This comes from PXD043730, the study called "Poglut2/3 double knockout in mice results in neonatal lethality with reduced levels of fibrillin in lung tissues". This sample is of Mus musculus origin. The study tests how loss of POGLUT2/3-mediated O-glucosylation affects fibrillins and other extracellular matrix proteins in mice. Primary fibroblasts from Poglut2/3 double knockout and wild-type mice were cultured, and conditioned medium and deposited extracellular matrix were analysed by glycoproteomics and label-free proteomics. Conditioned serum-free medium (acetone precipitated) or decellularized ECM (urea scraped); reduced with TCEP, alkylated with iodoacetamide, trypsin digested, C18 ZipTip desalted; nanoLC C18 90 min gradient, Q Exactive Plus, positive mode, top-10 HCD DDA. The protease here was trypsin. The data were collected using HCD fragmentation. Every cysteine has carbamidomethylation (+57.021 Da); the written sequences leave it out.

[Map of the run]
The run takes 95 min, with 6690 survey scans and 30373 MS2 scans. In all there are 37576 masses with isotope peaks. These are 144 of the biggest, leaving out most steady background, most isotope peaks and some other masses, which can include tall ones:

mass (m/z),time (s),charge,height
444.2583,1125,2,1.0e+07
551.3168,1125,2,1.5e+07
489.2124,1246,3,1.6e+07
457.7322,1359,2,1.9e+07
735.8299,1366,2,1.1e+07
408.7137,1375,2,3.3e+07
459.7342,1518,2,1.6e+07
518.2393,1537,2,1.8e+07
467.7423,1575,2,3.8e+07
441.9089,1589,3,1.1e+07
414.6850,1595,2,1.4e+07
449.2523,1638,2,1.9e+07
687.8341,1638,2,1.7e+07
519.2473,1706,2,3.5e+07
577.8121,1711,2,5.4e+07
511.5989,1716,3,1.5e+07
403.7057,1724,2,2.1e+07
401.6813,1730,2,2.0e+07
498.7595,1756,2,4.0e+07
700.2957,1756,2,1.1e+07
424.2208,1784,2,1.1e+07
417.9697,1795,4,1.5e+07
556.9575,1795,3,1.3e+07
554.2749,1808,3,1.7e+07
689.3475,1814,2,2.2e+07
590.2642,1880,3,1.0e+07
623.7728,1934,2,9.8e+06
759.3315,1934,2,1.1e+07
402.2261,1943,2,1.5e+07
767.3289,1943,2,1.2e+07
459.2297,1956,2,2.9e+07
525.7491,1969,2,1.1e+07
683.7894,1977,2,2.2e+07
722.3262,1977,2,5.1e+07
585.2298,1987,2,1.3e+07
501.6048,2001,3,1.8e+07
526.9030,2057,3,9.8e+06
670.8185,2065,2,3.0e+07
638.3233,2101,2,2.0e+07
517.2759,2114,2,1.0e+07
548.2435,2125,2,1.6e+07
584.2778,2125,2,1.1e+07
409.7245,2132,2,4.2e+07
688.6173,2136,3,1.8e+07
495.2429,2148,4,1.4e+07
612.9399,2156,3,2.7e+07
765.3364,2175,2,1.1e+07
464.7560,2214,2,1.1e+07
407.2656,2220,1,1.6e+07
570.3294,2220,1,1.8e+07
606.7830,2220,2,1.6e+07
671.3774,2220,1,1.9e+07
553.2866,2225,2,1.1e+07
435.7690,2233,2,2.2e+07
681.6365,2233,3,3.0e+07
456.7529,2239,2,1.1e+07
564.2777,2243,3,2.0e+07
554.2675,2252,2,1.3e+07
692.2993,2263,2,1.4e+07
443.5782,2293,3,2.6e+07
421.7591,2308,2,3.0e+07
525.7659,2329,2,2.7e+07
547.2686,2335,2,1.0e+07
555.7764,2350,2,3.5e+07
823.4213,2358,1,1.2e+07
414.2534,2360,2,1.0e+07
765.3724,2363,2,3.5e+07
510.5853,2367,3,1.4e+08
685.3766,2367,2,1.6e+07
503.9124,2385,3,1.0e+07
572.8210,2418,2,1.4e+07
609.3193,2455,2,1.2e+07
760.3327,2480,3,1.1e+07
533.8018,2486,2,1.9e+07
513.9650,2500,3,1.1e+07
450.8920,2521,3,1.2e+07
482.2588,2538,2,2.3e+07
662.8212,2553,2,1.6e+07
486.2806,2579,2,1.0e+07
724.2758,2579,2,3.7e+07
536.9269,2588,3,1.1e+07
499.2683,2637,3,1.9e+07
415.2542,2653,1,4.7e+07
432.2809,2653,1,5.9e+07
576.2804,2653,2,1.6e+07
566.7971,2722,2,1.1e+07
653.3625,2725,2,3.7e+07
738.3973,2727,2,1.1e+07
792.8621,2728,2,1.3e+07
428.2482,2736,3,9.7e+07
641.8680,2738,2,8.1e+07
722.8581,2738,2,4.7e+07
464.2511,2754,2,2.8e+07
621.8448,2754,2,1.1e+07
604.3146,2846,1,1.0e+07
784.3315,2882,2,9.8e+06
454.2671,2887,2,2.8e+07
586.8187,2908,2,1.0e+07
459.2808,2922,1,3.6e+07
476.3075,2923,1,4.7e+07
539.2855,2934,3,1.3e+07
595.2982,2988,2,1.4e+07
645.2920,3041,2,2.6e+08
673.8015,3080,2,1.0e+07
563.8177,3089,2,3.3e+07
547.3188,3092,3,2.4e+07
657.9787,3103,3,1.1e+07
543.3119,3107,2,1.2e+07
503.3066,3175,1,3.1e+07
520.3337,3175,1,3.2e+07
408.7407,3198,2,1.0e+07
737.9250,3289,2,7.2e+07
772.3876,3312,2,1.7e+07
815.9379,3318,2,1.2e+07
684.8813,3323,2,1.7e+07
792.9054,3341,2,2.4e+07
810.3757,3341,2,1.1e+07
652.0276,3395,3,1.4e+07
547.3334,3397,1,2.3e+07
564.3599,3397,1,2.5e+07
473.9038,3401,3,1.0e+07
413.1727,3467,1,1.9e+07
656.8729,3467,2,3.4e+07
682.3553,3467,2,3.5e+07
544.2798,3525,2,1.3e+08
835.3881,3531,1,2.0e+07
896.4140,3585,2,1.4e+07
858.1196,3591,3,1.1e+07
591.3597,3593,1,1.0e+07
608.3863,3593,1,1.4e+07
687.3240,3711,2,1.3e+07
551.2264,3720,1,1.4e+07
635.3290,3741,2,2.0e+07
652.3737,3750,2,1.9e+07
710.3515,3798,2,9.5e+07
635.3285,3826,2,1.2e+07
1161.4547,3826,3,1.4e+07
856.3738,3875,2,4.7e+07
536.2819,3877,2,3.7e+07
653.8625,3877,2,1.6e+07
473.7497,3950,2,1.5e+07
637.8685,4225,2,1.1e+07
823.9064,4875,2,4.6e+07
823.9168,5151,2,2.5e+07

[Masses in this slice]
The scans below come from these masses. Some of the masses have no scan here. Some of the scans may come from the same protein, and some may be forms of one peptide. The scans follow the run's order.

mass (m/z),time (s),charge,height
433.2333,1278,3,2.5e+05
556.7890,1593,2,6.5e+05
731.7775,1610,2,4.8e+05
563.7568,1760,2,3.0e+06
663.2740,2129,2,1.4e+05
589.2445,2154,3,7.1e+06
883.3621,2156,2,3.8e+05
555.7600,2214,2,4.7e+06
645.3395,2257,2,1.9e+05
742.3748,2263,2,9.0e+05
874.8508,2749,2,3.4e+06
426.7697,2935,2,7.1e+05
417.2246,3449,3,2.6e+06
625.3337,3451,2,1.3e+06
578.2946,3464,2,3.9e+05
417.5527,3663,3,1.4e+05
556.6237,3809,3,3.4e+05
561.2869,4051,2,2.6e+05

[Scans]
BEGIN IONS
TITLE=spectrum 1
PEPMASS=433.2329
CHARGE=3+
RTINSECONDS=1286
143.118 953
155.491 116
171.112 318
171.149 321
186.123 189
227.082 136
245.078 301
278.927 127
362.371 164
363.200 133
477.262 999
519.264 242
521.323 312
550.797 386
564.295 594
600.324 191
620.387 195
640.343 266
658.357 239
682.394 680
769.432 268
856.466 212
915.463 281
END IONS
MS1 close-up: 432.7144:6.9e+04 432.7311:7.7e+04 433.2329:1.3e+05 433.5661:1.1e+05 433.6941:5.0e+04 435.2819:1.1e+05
Peaks accounted for:
| m/z | ion |
|---|---|
| 682.39 | y6 |
| 769.43 | y7 +S |
| 856.47 | y8 +S |
| 477.26 | y9^2 +P |
| 564.30 | y11^2 +SS |
| 171.11 | b2 +AV |
| 143.12 | a2 |
Assignment: AVSSPSSPKNPAR (highly likely, 90%)

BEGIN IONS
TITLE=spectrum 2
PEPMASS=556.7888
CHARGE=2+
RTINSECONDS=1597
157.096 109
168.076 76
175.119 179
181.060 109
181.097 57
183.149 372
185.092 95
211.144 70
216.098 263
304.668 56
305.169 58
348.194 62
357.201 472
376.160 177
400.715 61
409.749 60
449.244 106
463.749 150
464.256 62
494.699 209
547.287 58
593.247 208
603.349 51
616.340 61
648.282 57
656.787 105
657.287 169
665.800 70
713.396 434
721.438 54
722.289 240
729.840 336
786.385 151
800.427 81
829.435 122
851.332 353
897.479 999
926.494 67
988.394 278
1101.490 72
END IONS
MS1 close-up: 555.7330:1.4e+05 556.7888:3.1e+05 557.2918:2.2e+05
Peaks accounted for:
| m/z | ion |
|---|---|
| 175.12 | y1 +R |
| 616.34 | y6 |
| 713.40 | y7 +P |
| 357.20 | y7^2 |
| 800.43 | y8 +S |
| 400.72 | y8^2 |
| 897.48 | y9 +P |
| 449.24 | y9^2 |
| 216.10 | b2 +SQ |
| 348.19 | y7-H2O^2 |
| 157.10 | internal PS-CO |
| 185.09 | internal PS |
Assignment: SQPSPGSTVPR (almost certain, 99%)

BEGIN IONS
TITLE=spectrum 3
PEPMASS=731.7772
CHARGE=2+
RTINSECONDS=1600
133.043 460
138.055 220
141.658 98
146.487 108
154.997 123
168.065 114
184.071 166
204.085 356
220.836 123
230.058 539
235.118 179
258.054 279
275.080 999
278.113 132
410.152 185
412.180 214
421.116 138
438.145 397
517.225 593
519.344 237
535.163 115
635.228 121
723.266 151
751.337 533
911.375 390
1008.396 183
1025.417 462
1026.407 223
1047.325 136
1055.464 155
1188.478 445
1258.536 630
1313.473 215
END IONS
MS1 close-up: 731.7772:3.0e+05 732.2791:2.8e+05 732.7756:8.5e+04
Peaks accounted for:
| m/z | ion |
|---|---|
| 517.23 | y5 |
| 751.34 | y7 +PH |
| 911.38 | y8 +C |
| 1025.42 | y9 +N |
| 1188.48 | y10 +Y |
| 275.08 | b2 +CN |
| 438.15 | b3 +Y |
| 1008.40 | y9-NH3 |
| 258.05 | b2-NH3 |
| 421.12 | b3-NH3 |
| 535.16 | b4-NH3 |
| 635.23 | b10-NH3^2 |
| 133.04 | a1 |
| 410.15 | a3 |
| 723.27 | precursor-NH3^2 |
| 235.12 | internal PH |
| 278.11 | internal NY |
| 412.18 | internal PNEA |
Assignment: CNYNCPHPNEAS (highly likely, 90%)

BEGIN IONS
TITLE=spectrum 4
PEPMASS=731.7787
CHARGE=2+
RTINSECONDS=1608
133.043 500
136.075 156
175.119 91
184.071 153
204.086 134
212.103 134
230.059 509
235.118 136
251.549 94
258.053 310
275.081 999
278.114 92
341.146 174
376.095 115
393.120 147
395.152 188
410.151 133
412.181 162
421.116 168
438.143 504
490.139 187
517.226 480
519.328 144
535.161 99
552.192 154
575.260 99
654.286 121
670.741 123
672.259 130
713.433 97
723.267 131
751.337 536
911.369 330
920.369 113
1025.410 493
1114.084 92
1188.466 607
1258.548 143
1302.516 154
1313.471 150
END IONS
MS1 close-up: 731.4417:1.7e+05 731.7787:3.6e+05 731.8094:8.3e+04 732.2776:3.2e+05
The same precursor as scan 3 and at about the same time. Recurring here: scan 3's b2, b3, y5, y7, y8, y9 and y10.
Peaks accounted for:
| m/z | ion |
|---|---|
| 517.23 | y5 |
| 654.29 | y6 +H |
| 751.34 | y7 +P |
| 911.37 | y8 +C |
| 1025.41 | y9 +N |
| 1188.47 | y10 +Y |
| 1302.52 | y11 +N |
| 275.08 | b2 +CN |
| 438.14 | b3 +Y |
| 552.19 | b4 +N |
| 258.05 | b2-NH3 |
| 421.12 | b3-NH3 |
| 535.16 | b4-NH3 |
| 670.74 | b11-NH3^2 |
| 133.04 | a1 |
| 410.15 | a3 |
| 723.27 | precursor-NH3^2 |
| 212.10 | internal PN |
| 235.12 | internal PH |
| 278.11 | internal NY |
| 341.15 | internal PNE |
| 395.15 | internal CPH |
| 412.18 | internal PNEA |
| 575.26 | internal PHPNE |
| 136.08 | imm(Y) |
Assignment: CNYNCPHPNEAS (almost certain, 99%)

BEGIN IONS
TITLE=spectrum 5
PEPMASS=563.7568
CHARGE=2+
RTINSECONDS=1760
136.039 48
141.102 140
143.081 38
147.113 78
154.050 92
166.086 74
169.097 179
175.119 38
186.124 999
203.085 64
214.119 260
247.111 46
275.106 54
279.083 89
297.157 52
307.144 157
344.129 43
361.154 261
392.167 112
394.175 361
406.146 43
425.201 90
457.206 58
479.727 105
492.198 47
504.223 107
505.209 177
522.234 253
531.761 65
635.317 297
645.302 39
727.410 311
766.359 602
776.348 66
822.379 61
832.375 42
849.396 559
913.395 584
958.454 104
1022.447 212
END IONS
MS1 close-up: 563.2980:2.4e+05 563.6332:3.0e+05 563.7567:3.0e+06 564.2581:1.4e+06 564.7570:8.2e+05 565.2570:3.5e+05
Peaks accounted for:
| m/z | ion |
|---|---|
| 147.11 | y1 +K |
| 307.14 | y2 +C |
| 394.18 | y3 +S |
| 522.23 | y4 +Q |
| 635.32 | y5 +I |
| 766.36 | y6 +M |
| 913.40 | y7 +M[+15.9949] |
| 214.12 | b2 +NV |
| 361.15 | b3 +M[+15.9949] |
| 492.20 | b4 +M |
| 504.22 | y4-H2O |
| 505.21 | y4-NH3 |
| 849.40 | y7-CH4SO |
| 297.16 | b3-CH4SO |
| 344.13 | b3-NH3 |
| 186.12 | a2 |
| 531.76 | precursor-CH4SO^2 |
| 247.11 | internal VM[+15.9949] |
| 279.08 | internal M[+15.9949]M |
| 392.17 | internal M[+15.9949]MI |
Assignment: NVM[+15.9949]MIQSCK (almost certain, 99%)

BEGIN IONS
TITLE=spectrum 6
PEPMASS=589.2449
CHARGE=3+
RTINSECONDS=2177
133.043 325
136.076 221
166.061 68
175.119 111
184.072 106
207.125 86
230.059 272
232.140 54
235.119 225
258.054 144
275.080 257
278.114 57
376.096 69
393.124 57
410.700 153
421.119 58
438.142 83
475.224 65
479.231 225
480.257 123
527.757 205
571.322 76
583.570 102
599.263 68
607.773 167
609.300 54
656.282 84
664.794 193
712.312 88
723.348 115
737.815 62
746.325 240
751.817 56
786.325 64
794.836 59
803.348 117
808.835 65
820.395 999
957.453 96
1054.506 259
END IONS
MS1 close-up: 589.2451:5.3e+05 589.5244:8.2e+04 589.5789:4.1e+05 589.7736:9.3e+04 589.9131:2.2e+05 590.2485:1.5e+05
Compared with scan 4, this peptide measures about 303.17 Da heavier. The peaks in common include that scan's b2 and b3. Moved by the same mass: that scan's y5 to 820.40 (y7 here), y6 to 957.45 (y8 here), y7 to 1054.51 (y9 here).
Peaks accounted for:
| m/z | ion |
|---|---|
| 175.12 | y1 +R |
| 480.26 | y4 +ASF |
| 609.30 | y5 +E |
| 723.35 | y6 +N |
| 820.40 | y7 +P |
| 410.70 | y7^2 |
| 957.45 | y8 +H |
| 479.23 | y8^2 |
| 1054.51 | y9 +P |
| 527.76 | y9^2 |
| 607.77 | y10^2 +C |
| 664.79 | y11^2 +N |
| 746.33 | y12^2 +Y |
| 803.35 | y13^2 +N |
| 275.08 | b2 +CN |
| 438.14 | b3 +Y |
| 599.26 | y10-NH3^2 |
| 656.28 | y11-NH3^2 |
| 737.82 | y12-NH3^2 |
| 794.84 | y13-NH3^2 |
| 258.05 | b2-NH3 |
| 421.12 | b3-NH3 |
| 133.04 | a1 |
| 583.57 | precursor-NH3^3 |
| 207.13 | internal PH-CO |
| 235.12 | internal PH |
| 278.11 | internal NY |
| 136.08 | imm(Y) |
Assignment: CNYNCPHPNEASFR (almost certain, 99%)

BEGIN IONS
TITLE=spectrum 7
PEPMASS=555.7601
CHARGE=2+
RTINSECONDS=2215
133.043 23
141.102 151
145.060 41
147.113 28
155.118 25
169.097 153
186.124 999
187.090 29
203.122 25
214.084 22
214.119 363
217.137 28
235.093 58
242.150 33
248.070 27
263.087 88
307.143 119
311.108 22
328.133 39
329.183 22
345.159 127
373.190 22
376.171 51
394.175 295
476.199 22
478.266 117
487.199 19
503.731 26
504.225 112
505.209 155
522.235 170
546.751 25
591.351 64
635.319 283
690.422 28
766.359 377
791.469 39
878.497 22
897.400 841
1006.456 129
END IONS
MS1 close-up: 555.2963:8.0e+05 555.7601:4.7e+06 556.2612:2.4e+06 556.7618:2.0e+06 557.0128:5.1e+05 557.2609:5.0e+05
Relative to scan 5, this peptide measures about 15.99 Da lighter. The peaks in common include that scan's b2, y1, y2, y3, y4, y5 and y6. Shifted by that mass: that scan's b3 to 345.16, b4 to 476.20, y7 to 897.40.
Peaks accounted for:
| m/z | ion |
|---|---|
| 147.11 | y1 +K |
| 307.14 | y2 +C |
| 394.18 | y3 +S |
| 522.24 | y4 +Q |
| 635.32 | y5 +I |
| 766.36 | y6 +M |
| 897.40 | y7 +M |
| 214.12 | b2 +NV |
| 345.16 | b3 +M |
| 476.20 | b4 +M |
| 504.23 | y4-H2O |
| 505.21 | y4-NH3 |
| 328.13 | b3-NH3 |
| 186.12 | a2 |
| 546.75 | precursor-H2O^2 |
| 235.09 | internal MM-CO |
| 242.15 | internal IQ |
| 248.07 | internal SC |
| 263.09 | internal MM |
| 329.18 | internal IQS |
| 373.19 | internal MIQ |
| 376.17 | internal MMI |
| 133.04 | imm(C(cam)) |
Assignment: NVMMIQSCK (almost certain, 99%)

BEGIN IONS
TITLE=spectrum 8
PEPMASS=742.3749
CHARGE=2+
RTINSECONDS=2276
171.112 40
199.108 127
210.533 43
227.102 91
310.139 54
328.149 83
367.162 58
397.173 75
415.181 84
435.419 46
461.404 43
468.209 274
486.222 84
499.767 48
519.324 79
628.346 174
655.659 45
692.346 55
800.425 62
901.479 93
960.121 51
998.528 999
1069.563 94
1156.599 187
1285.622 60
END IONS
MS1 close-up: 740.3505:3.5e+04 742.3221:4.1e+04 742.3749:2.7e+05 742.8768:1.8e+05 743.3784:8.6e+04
Peaks accounted for:
| m/z | ion |
|---|---|
| 628.35 | y5 |
| 800.43 | y7 +TA |
| 901.48 | y8 +T |
| 998.53 | y9 +P |
| 499.77 | y9^2 |
| 1069.56 | y10 +A |
| 1156.60 | y11 +S |
| 1285.62 | y12 +E |
| 199.11 | b2 +TP |
| 328.15 | b3 +E |
| 415.18 | b4 +S |
| 486.22 | b5 +A |
| 310.14 | b3-H2O |
| 397.17 | b4-H2O |
| 468.21 | b5-H2O |
| 171.11 | a2 |
| 227.10 | internal PE |
Assignment: TPESAPTTAPENLR (almost certain, 99%)

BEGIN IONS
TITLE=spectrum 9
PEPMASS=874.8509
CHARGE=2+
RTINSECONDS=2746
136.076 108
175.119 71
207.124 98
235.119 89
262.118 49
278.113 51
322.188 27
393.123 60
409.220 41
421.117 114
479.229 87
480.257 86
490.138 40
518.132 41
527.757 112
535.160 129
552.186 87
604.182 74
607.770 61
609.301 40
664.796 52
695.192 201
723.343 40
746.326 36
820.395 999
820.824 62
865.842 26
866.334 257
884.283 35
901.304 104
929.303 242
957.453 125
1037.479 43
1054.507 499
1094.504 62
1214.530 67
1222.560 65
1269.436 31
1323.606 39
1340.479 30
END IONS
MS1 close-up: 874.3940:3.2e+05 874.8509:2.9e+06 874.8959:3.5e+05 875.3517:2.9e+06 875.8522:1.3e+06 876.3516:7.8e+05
Against scan 6, the neutral mass is about 17.03 Da lighter. The peaks in common include scan 6's y7, y8, y8^2, y9, y9^2, y10^2, y11^2 and y12^2. Shifted by that mass: that scan's b3 to 421.12.
Peaks accounted for:
| m/z | ion |
|---|---|
| 175.12 | y1 +R |
| 322.19 | y2 +F |
| 409.22 | y3 +S |
| 480.26 | y4 +A |
| 609.30 | y5 +E |
| 723.34 | y6 +N |
| 820.40 | y7 +P |
| 957.45 | y8 +H |
| 479.23 | y8^2 |
| 1054.51 | y9 +P |
| 527.76 | y9^2 |
| 1214.53 | y10 +C |
| 607.77 | y10^2 |
| 664.80 | y11^2 +N |
| 746.33 | y12^2 +Y |
| 421.12 | b3 +CN[-17.0265]Y |
| 535.16 | b4 +N |
| 695.19 | b5 +C |
| 929.30 | b7 +PH |
| 1269.44 | b10 +PNE |
| 1340.48 | b11 +A |
| 1037.48 | y9-NH3 |
| 518.13 | b4-NH3 |
| 393.12 | a3 |
| 901.30 | a7 |
| 865.84 | precursor-H2O^2 |
| 866.33 | precursor-NH3^2 |
| 207.12 | internal PH-CO |
| 235.12 | internal PH |
| 278.11 | internal YN |
| 136.08 | imm(Y) |
Assignment: CN[-17.0265]YNCPHPNEASFR (highly likely, 90%)

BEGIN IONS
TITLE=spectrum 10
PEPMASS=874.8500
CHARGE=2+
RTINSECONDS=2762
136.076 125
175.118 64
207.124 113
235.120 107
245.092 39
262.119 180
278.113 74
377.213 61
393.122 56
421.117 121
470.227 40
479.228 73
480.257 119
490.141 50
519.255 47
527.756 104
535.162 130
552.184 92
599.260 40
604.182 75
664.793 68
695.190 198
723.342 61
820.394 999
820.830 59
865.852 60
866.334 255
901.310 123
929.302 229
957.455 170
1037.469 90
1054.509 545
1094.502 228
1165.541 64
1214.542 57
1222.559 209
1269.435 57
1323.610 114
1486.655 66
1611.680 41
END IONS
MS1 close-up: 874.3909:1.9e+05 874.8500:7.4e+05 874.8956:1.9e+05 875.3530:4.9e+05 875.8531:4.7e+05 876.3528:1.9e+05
Same precursor as scan 9 and at about the same time. Shared peaks include that scan's y6, y7, y8, y8^2, y9, y9^2, y10 and y11^2.
Peaks accounted for:
| m/z | ion |
|---|---|
| 175.12 | y1 +R |
| 480.26 | y4 +ASF |
| 723.34 | y6 +NE |
| 820.39 | y7 +P |
| 957.46 | y8 +H |
| 479.23 | y8^2 |
| 1054.51 | y9 +P |
| 527.76 | y9^2 |
| 1214.54 | y10 +C |
| 664.79 | y11^2 +N |
| 421.12 | b3 +CN[-17.0265]Y |
| 535.16 | b4 +N |
| 695.19 | b5 +C |
| 929.30 | b7 +PH |
| 1269.44 | b10 +PNE |
| 470.23 | y8-H2O^2 |
| 1037.47 | y9-NH3 |
| 599.26 | y10-NH3^2 |
| 393.12 | a3 |
| 901.31 | a7 |
| 865.85 | precursor-H2O^2 |
| 866.33 | precursor-NH3^2 |
| 207.12 | internal PH-CO |
| 235.12 | internal PH |
| 278.11 | internal YN |
| 136.08 | imm(Y) |
Assignment: CN[-17.0265]YNCPHPNEASFR (more likely than not, 70%)

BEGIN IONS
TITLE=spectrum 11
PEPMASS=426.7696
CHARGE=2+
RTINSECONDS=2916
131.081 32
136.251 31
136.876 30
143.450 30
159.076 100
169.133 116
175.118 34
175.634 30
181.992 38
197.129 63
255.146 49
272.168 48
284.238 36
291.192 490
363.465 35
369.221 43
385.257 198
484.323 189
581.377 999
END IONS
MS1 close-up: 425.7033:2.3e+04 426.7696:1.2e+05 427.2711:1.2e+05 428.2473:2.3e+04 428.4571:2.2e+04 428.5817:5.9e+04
Peaks accounted for:
| m/z | ion |
|---|---|
| 175.12 | y1 +R |
| 272.17 | y2 +P |
| 385.26 | y3 +L |
| 484.32 | y4 +V |
| 291.19 | y5^2 +P |
| 159.08 | b2 +TG |
| 255.15 | y2-NH3 |
| 131.08 | a2 |
| 169.13 | internal PV-CO |
| 197.13 | internal PV |
Assignment: TGLPVLPR (almost certain, 99%)

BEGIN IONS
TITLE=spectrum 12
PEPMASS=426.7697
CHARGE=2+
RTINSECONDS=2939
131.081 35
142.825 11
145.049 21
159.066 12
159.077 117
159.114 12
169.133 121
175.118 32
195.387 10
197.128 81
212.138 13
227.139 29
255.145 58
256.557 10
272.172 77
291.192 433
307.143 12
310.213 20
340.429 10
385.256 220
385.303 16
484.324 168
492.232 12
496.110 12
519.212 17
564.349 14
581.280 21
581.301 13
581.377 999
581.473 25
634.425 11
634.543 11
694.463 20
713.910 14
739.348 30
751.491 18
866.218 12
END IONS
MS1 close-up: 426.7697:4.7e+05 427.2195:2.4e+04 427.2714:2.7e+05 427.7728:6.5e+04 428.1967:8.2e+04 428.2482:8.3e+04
The same precursor as scan 11 and at about the same time. Shared peaks include that scan's b2, y1, y2, y3, y4 and y5^2.
Peaks accounted for:
| m/z | ion |
|---|---|
| 175.12 | y1 +R |
| 272.17 | y2 +P |
| 385.26 | y3 +L |
| 484.32 | y4 +V |
| 291.19 | y5^2 +P |
| 694.46 | y6 +L |
| 159.08 | b2 +TG |
| 255.15 | y2-NH3 |
| 564.35 | y5-NH3 |
| 131.08 | a2 |
| 169.13 | internal PV-CO |
| 197.13 | internal PV |
| 310.21 | internal LPV |
Assignment: TGLPVLPR (almost certain, 99%)

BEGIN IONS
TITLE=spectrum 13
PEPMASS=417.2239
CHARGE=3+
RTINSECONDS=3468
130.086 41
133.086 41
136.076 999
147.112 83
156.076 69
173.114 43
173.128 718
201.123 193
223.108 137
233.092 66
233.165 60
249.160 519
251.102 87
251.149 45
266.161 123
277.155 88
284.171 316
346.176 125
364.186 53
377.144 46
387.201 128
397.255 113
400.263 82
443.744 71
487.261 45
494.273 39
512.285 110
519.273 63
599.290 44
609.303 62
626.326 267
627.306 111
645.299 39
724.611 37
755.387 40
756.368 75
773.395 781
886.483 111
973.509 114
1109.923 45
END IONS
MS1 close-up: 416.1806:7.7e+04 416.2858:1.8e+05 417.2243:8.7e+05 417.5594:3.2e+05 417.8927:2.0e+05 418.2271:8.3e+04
Peaks accounted for:
| m/z | ion |
|---|---|
| 147.11 | y1 +K |
| 284.17 | y2 +H |
| 397.26 | y3 +I |
| 512.29 | y4 +D |
| 626.33 | y5 +N |
| 773.40 | y6 +F |
| 387.20 | y6^2 |
| 886.48 | y7 +L |
| 443.74 | y7^2 |
| 973.51 | y8 +S |
| 487.26 | y8^2 |
| 277.16 | b2 +LY |
| 364.19 | b3 +S |
| 130.09 | y1-NH3 |
| 266.16 | y2-H2O |
| 494.27 | y4-H2O |
| 609.30 | y5-NH3 |
| 755.39 | y6-H2O |
| 756.37 | y6-NH3 |
| 346.18 | b3-H2O |
| 249.16 | a2 |
| 173.13 | internal SL-CO |
| 201.12 | internal SL |
| 223.11 | internal YS-CO |
| 233.09 | internal YS-H2O |
| 251.10 | internal YS |
| 251.15 | internal IH |
| 377.14 | internal FND |
| 136.08 | imm(Y) |
Assignment: LYSLFNDIHK (almost certain, 99%)

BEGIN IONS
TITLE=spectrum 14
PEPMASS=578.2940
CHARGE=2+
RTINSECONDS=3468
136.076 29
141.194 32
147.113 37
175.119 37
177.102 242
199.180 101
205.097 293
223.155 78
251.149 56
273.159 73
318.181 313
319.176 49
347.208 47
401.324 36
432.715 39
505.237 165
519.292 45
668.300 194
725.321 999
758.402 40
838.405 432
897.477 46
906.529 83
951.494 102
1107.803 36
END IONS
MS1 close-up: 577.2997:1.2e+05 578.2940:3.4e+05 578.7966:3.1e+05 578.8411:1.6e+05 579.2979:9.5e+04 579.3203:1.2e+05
Peaks accounted for:
| m/z | ion |
|---|---|
| 175.12 | y1 +R |
| 319.18 | y3 +SG |
| 505.24 | y5 +GE |
| 668.30 | y6 +Y |
| 725.32 | y7 +G |
| 838.41 | y8 +L |
| 951.49 | y9 +L |
| 205.10 | b2 +GF |
| 318.18 | b3 +L |
| 177.10 | a2 |
| 136.08 | imm(Y) |
Assignment: GFLLGYGESGR (almost certain, 99%)

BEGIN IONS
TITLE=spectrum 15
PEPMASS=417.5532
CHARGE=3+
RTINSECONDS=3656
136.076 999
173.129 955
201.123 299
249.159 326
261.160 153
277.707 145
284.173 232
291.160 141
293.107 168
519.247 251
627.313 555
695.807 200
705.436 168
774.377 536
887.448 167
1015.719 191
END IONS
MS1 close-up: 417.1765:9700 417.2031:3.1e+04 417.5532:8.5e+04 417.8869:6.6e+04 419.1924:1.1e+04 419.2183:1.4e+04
Compared with scan 13, the neutral mass is about 0.99 Da heavier. Recurring here: scan 13's y2. Moved by the same mass: that scan's y5 to 627.31, y6 to 774.38.
Peaks accounted for:
| m/z | ion |
|---|---|
| 284.17 | y2 +HK |
| 627.31 | y5 +N[+0.9840]DI |
| 774.38 | y6 +F |
| 887.45 | y7 +L |
| 249.16 | a2 |
| 173.13 | internal SL-CO |
| 201.12 | internal SL |
| 261.16 | internal LF |
| 136.08 | imm(Y) |
Assignment: LYSLFN[+0.9840]DIHK (highly likely, 85%)

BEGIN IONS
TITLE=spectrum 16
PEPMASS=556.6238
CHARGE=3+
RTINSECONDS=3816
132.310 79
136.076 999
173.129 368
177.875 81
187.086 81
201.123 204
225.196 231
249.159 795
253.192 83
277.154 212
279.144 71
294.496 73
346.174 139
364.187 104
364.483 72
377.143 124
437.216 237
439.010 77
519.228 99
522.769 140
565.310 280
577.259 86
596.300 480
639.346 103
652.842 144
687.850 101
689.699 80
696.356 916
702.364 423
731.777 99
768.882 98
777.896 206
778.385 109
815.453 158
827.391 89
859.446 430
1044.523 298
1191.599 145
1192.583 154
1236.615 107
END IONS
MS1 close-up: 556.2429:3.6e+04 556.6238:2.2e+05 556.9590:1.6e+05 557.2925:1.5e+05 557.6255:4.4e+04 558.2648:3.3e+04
Against scan 13, this peptide measures about 418.20 Da heavier. The peaks in common include scan 13's b2 and b3. Moved by the same mass: scan 13's y1 to 565.31 (y4 here), y2 to 702.36 (y5 here), y3 to 815.45 (y6 here), y5 to 1044.52 (y8 here), y6 to 1191.60 (y9 here).
Peaks accounted for:
| m/z | ion |
|---|---|
| 437.22 | y3 +FRD |
| 565.31 | y4 +K |
| 702.36 | y5 +H |
| 815.45 | y6 +I |
| 1044.52 | y8 +ND |
| 522.77 | y8^2 |
| 1191.60 | y9 +F |
| 596.30 | y9^2 |
| 652.84 | y10^2 +L |
| 696.36 | y11^2 +S |
| 777.90 | y12^2 +Y |
| 277.15 | b2 +LY |
| 364.19 | b3 +S |
| 687.85 | y11-NH3^2 |
| 768.88 | y12-H2O^2 |
| 346.17 | b3-H2O |
| 249.16 | a2 |
| 173.13 | internal SL-CO |
| 201.12 | internal SL |
| 377.14 | internal FND |
| 136.08 | imm(Y) |
Assignment: LYSLFNDIHKFRD (almost certain, 99%)

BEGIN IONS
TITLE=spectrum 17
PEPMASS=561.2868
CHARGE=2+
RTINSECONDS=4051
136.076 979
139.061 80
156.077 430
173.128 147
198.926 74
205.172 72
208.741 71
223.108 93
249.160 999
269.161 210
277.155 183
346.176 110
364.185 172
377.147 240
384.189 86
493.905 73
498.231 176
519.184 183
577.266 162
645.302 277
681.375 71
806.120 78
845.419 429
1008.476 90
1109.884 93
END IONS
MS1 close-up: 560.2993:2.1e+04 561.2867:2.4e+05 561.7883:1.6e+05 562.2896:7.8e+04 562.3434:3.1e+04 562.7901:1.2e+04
Compared with scan 13, this peptide measures about 128.09 Da lighter. The peaks in common include scan 13's b2 and b3. Moved by the same mass: that scan's y2 to 156.08 (y1 here), y3 to 269.16 (y2 here), y4 to 384.19 (y3 here), y5 to 498.23 (y4 here), y6 to 645.30 (y5 here).
Peaks accounted for:
| m/z | ion |
|---|---|
| 156.08 | y1 +H |
| 269.16 | y2 +I |
| 384.19 | y3 +D |
| 498.23 | y4 +N |
| 645.30 | y5 +F |
| 845.42 | y7 +SL |
| 1008.48 | y8 +Y |
| 277.16 | b2 +LY |
| 364.19 | b3 +S |
| 346.18 | b3-H2O |
| 249.16 | a2 |
| 377.15 | internal FND |
| 136.08 | imm(Y) |
Assignment: LYSLFNDIH (almost certain, 99%)

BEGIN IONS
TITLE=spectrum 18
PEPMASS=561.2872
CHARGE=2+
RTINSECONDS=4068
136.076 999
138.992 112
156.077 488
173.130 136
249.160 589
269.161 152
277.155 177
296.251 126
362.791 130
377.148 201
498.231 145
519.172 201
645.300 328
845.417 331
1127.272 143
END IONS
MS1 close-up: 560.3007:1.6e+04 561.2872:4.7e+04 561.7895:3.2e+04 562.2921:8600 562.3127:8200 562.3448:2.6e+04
The same precursor as scan 17 and at about the same time. The peaks in common include scan 17's b2, y1, y2, y4, y5 and y7.
Peaks accounted for:
| m/z | ion |
|---|---|
| 156.08 | y1 +H |
| 269.16 | y2 +I |
| 498.23 | y4 +ND |
| 645.30 | y5 +F |
| 845.42 | y7 +SL |
| 277.16 | b2 +LY |
| 249.16 | a2 |
| 377.15 | internal FND |
| 136.08 | imm(Y) |
Assignment: LYSLFNDIH (almost certain, 99%)

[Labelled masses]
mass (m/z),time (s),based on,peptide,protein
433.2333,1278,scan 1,AVSSPSSPKNPAR,Fndc1
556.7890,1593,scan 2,SQPSPGSTVPR,Fndc1
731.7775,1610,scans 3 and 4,CNYNCPHPNEAS,Ccn1
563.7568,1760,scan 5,NVM[+15.9949]MIQSCK,Ccn1
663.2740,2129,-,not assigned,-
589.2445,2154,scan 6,CNYNCPHPNEASFR,Ccn1
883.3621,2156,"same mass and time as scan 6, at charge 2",CNYNCPHPNEASFR,Ccn1
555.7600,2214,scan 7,NVMMIQSCK,Ccn1
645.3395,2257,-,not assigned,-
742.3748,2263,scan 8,TPESAPTTAPENLR,Fndc1
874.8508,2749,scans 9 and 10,CN[-17.0265]YNCPHPNEASFR,Ccn1
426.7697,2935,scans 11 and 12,TGLPVLPR,Fndc1
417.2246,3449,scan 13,LYSLFNDIHK,Ccn1
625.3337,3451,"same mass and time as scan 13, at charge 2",LYSLFNDIHK,Ccn1
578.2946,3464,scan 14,GFLLGYGESGR,Fndc1
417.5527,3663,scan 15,LYSLFN[+0.9840]DIHK,Ccn1
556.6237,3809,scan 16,LYSLFNDIHKFRD,Ccn1
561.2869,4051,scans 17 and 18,LYSLFNDIH,Ccn1

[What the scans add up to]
- Scans 1, 2, 8, 11, 12 and 14: 5 peptides of Fibronectin type III domain-containing protein 1 (Fndc1, A0A6I8MWX0). These scans cover residues 190-200, 351-364, 580-587, 640-652 and 953-963 of its 1833 residues.
- Scans 3, 4, 5, 6, 7, 9, 13, 15, 16, 17 and 18: 6 peptides of CCN family member 1 (Ccn1, P18406). These scans cover residues 344-379 of its 379 residues. Scan 10 may belong here too.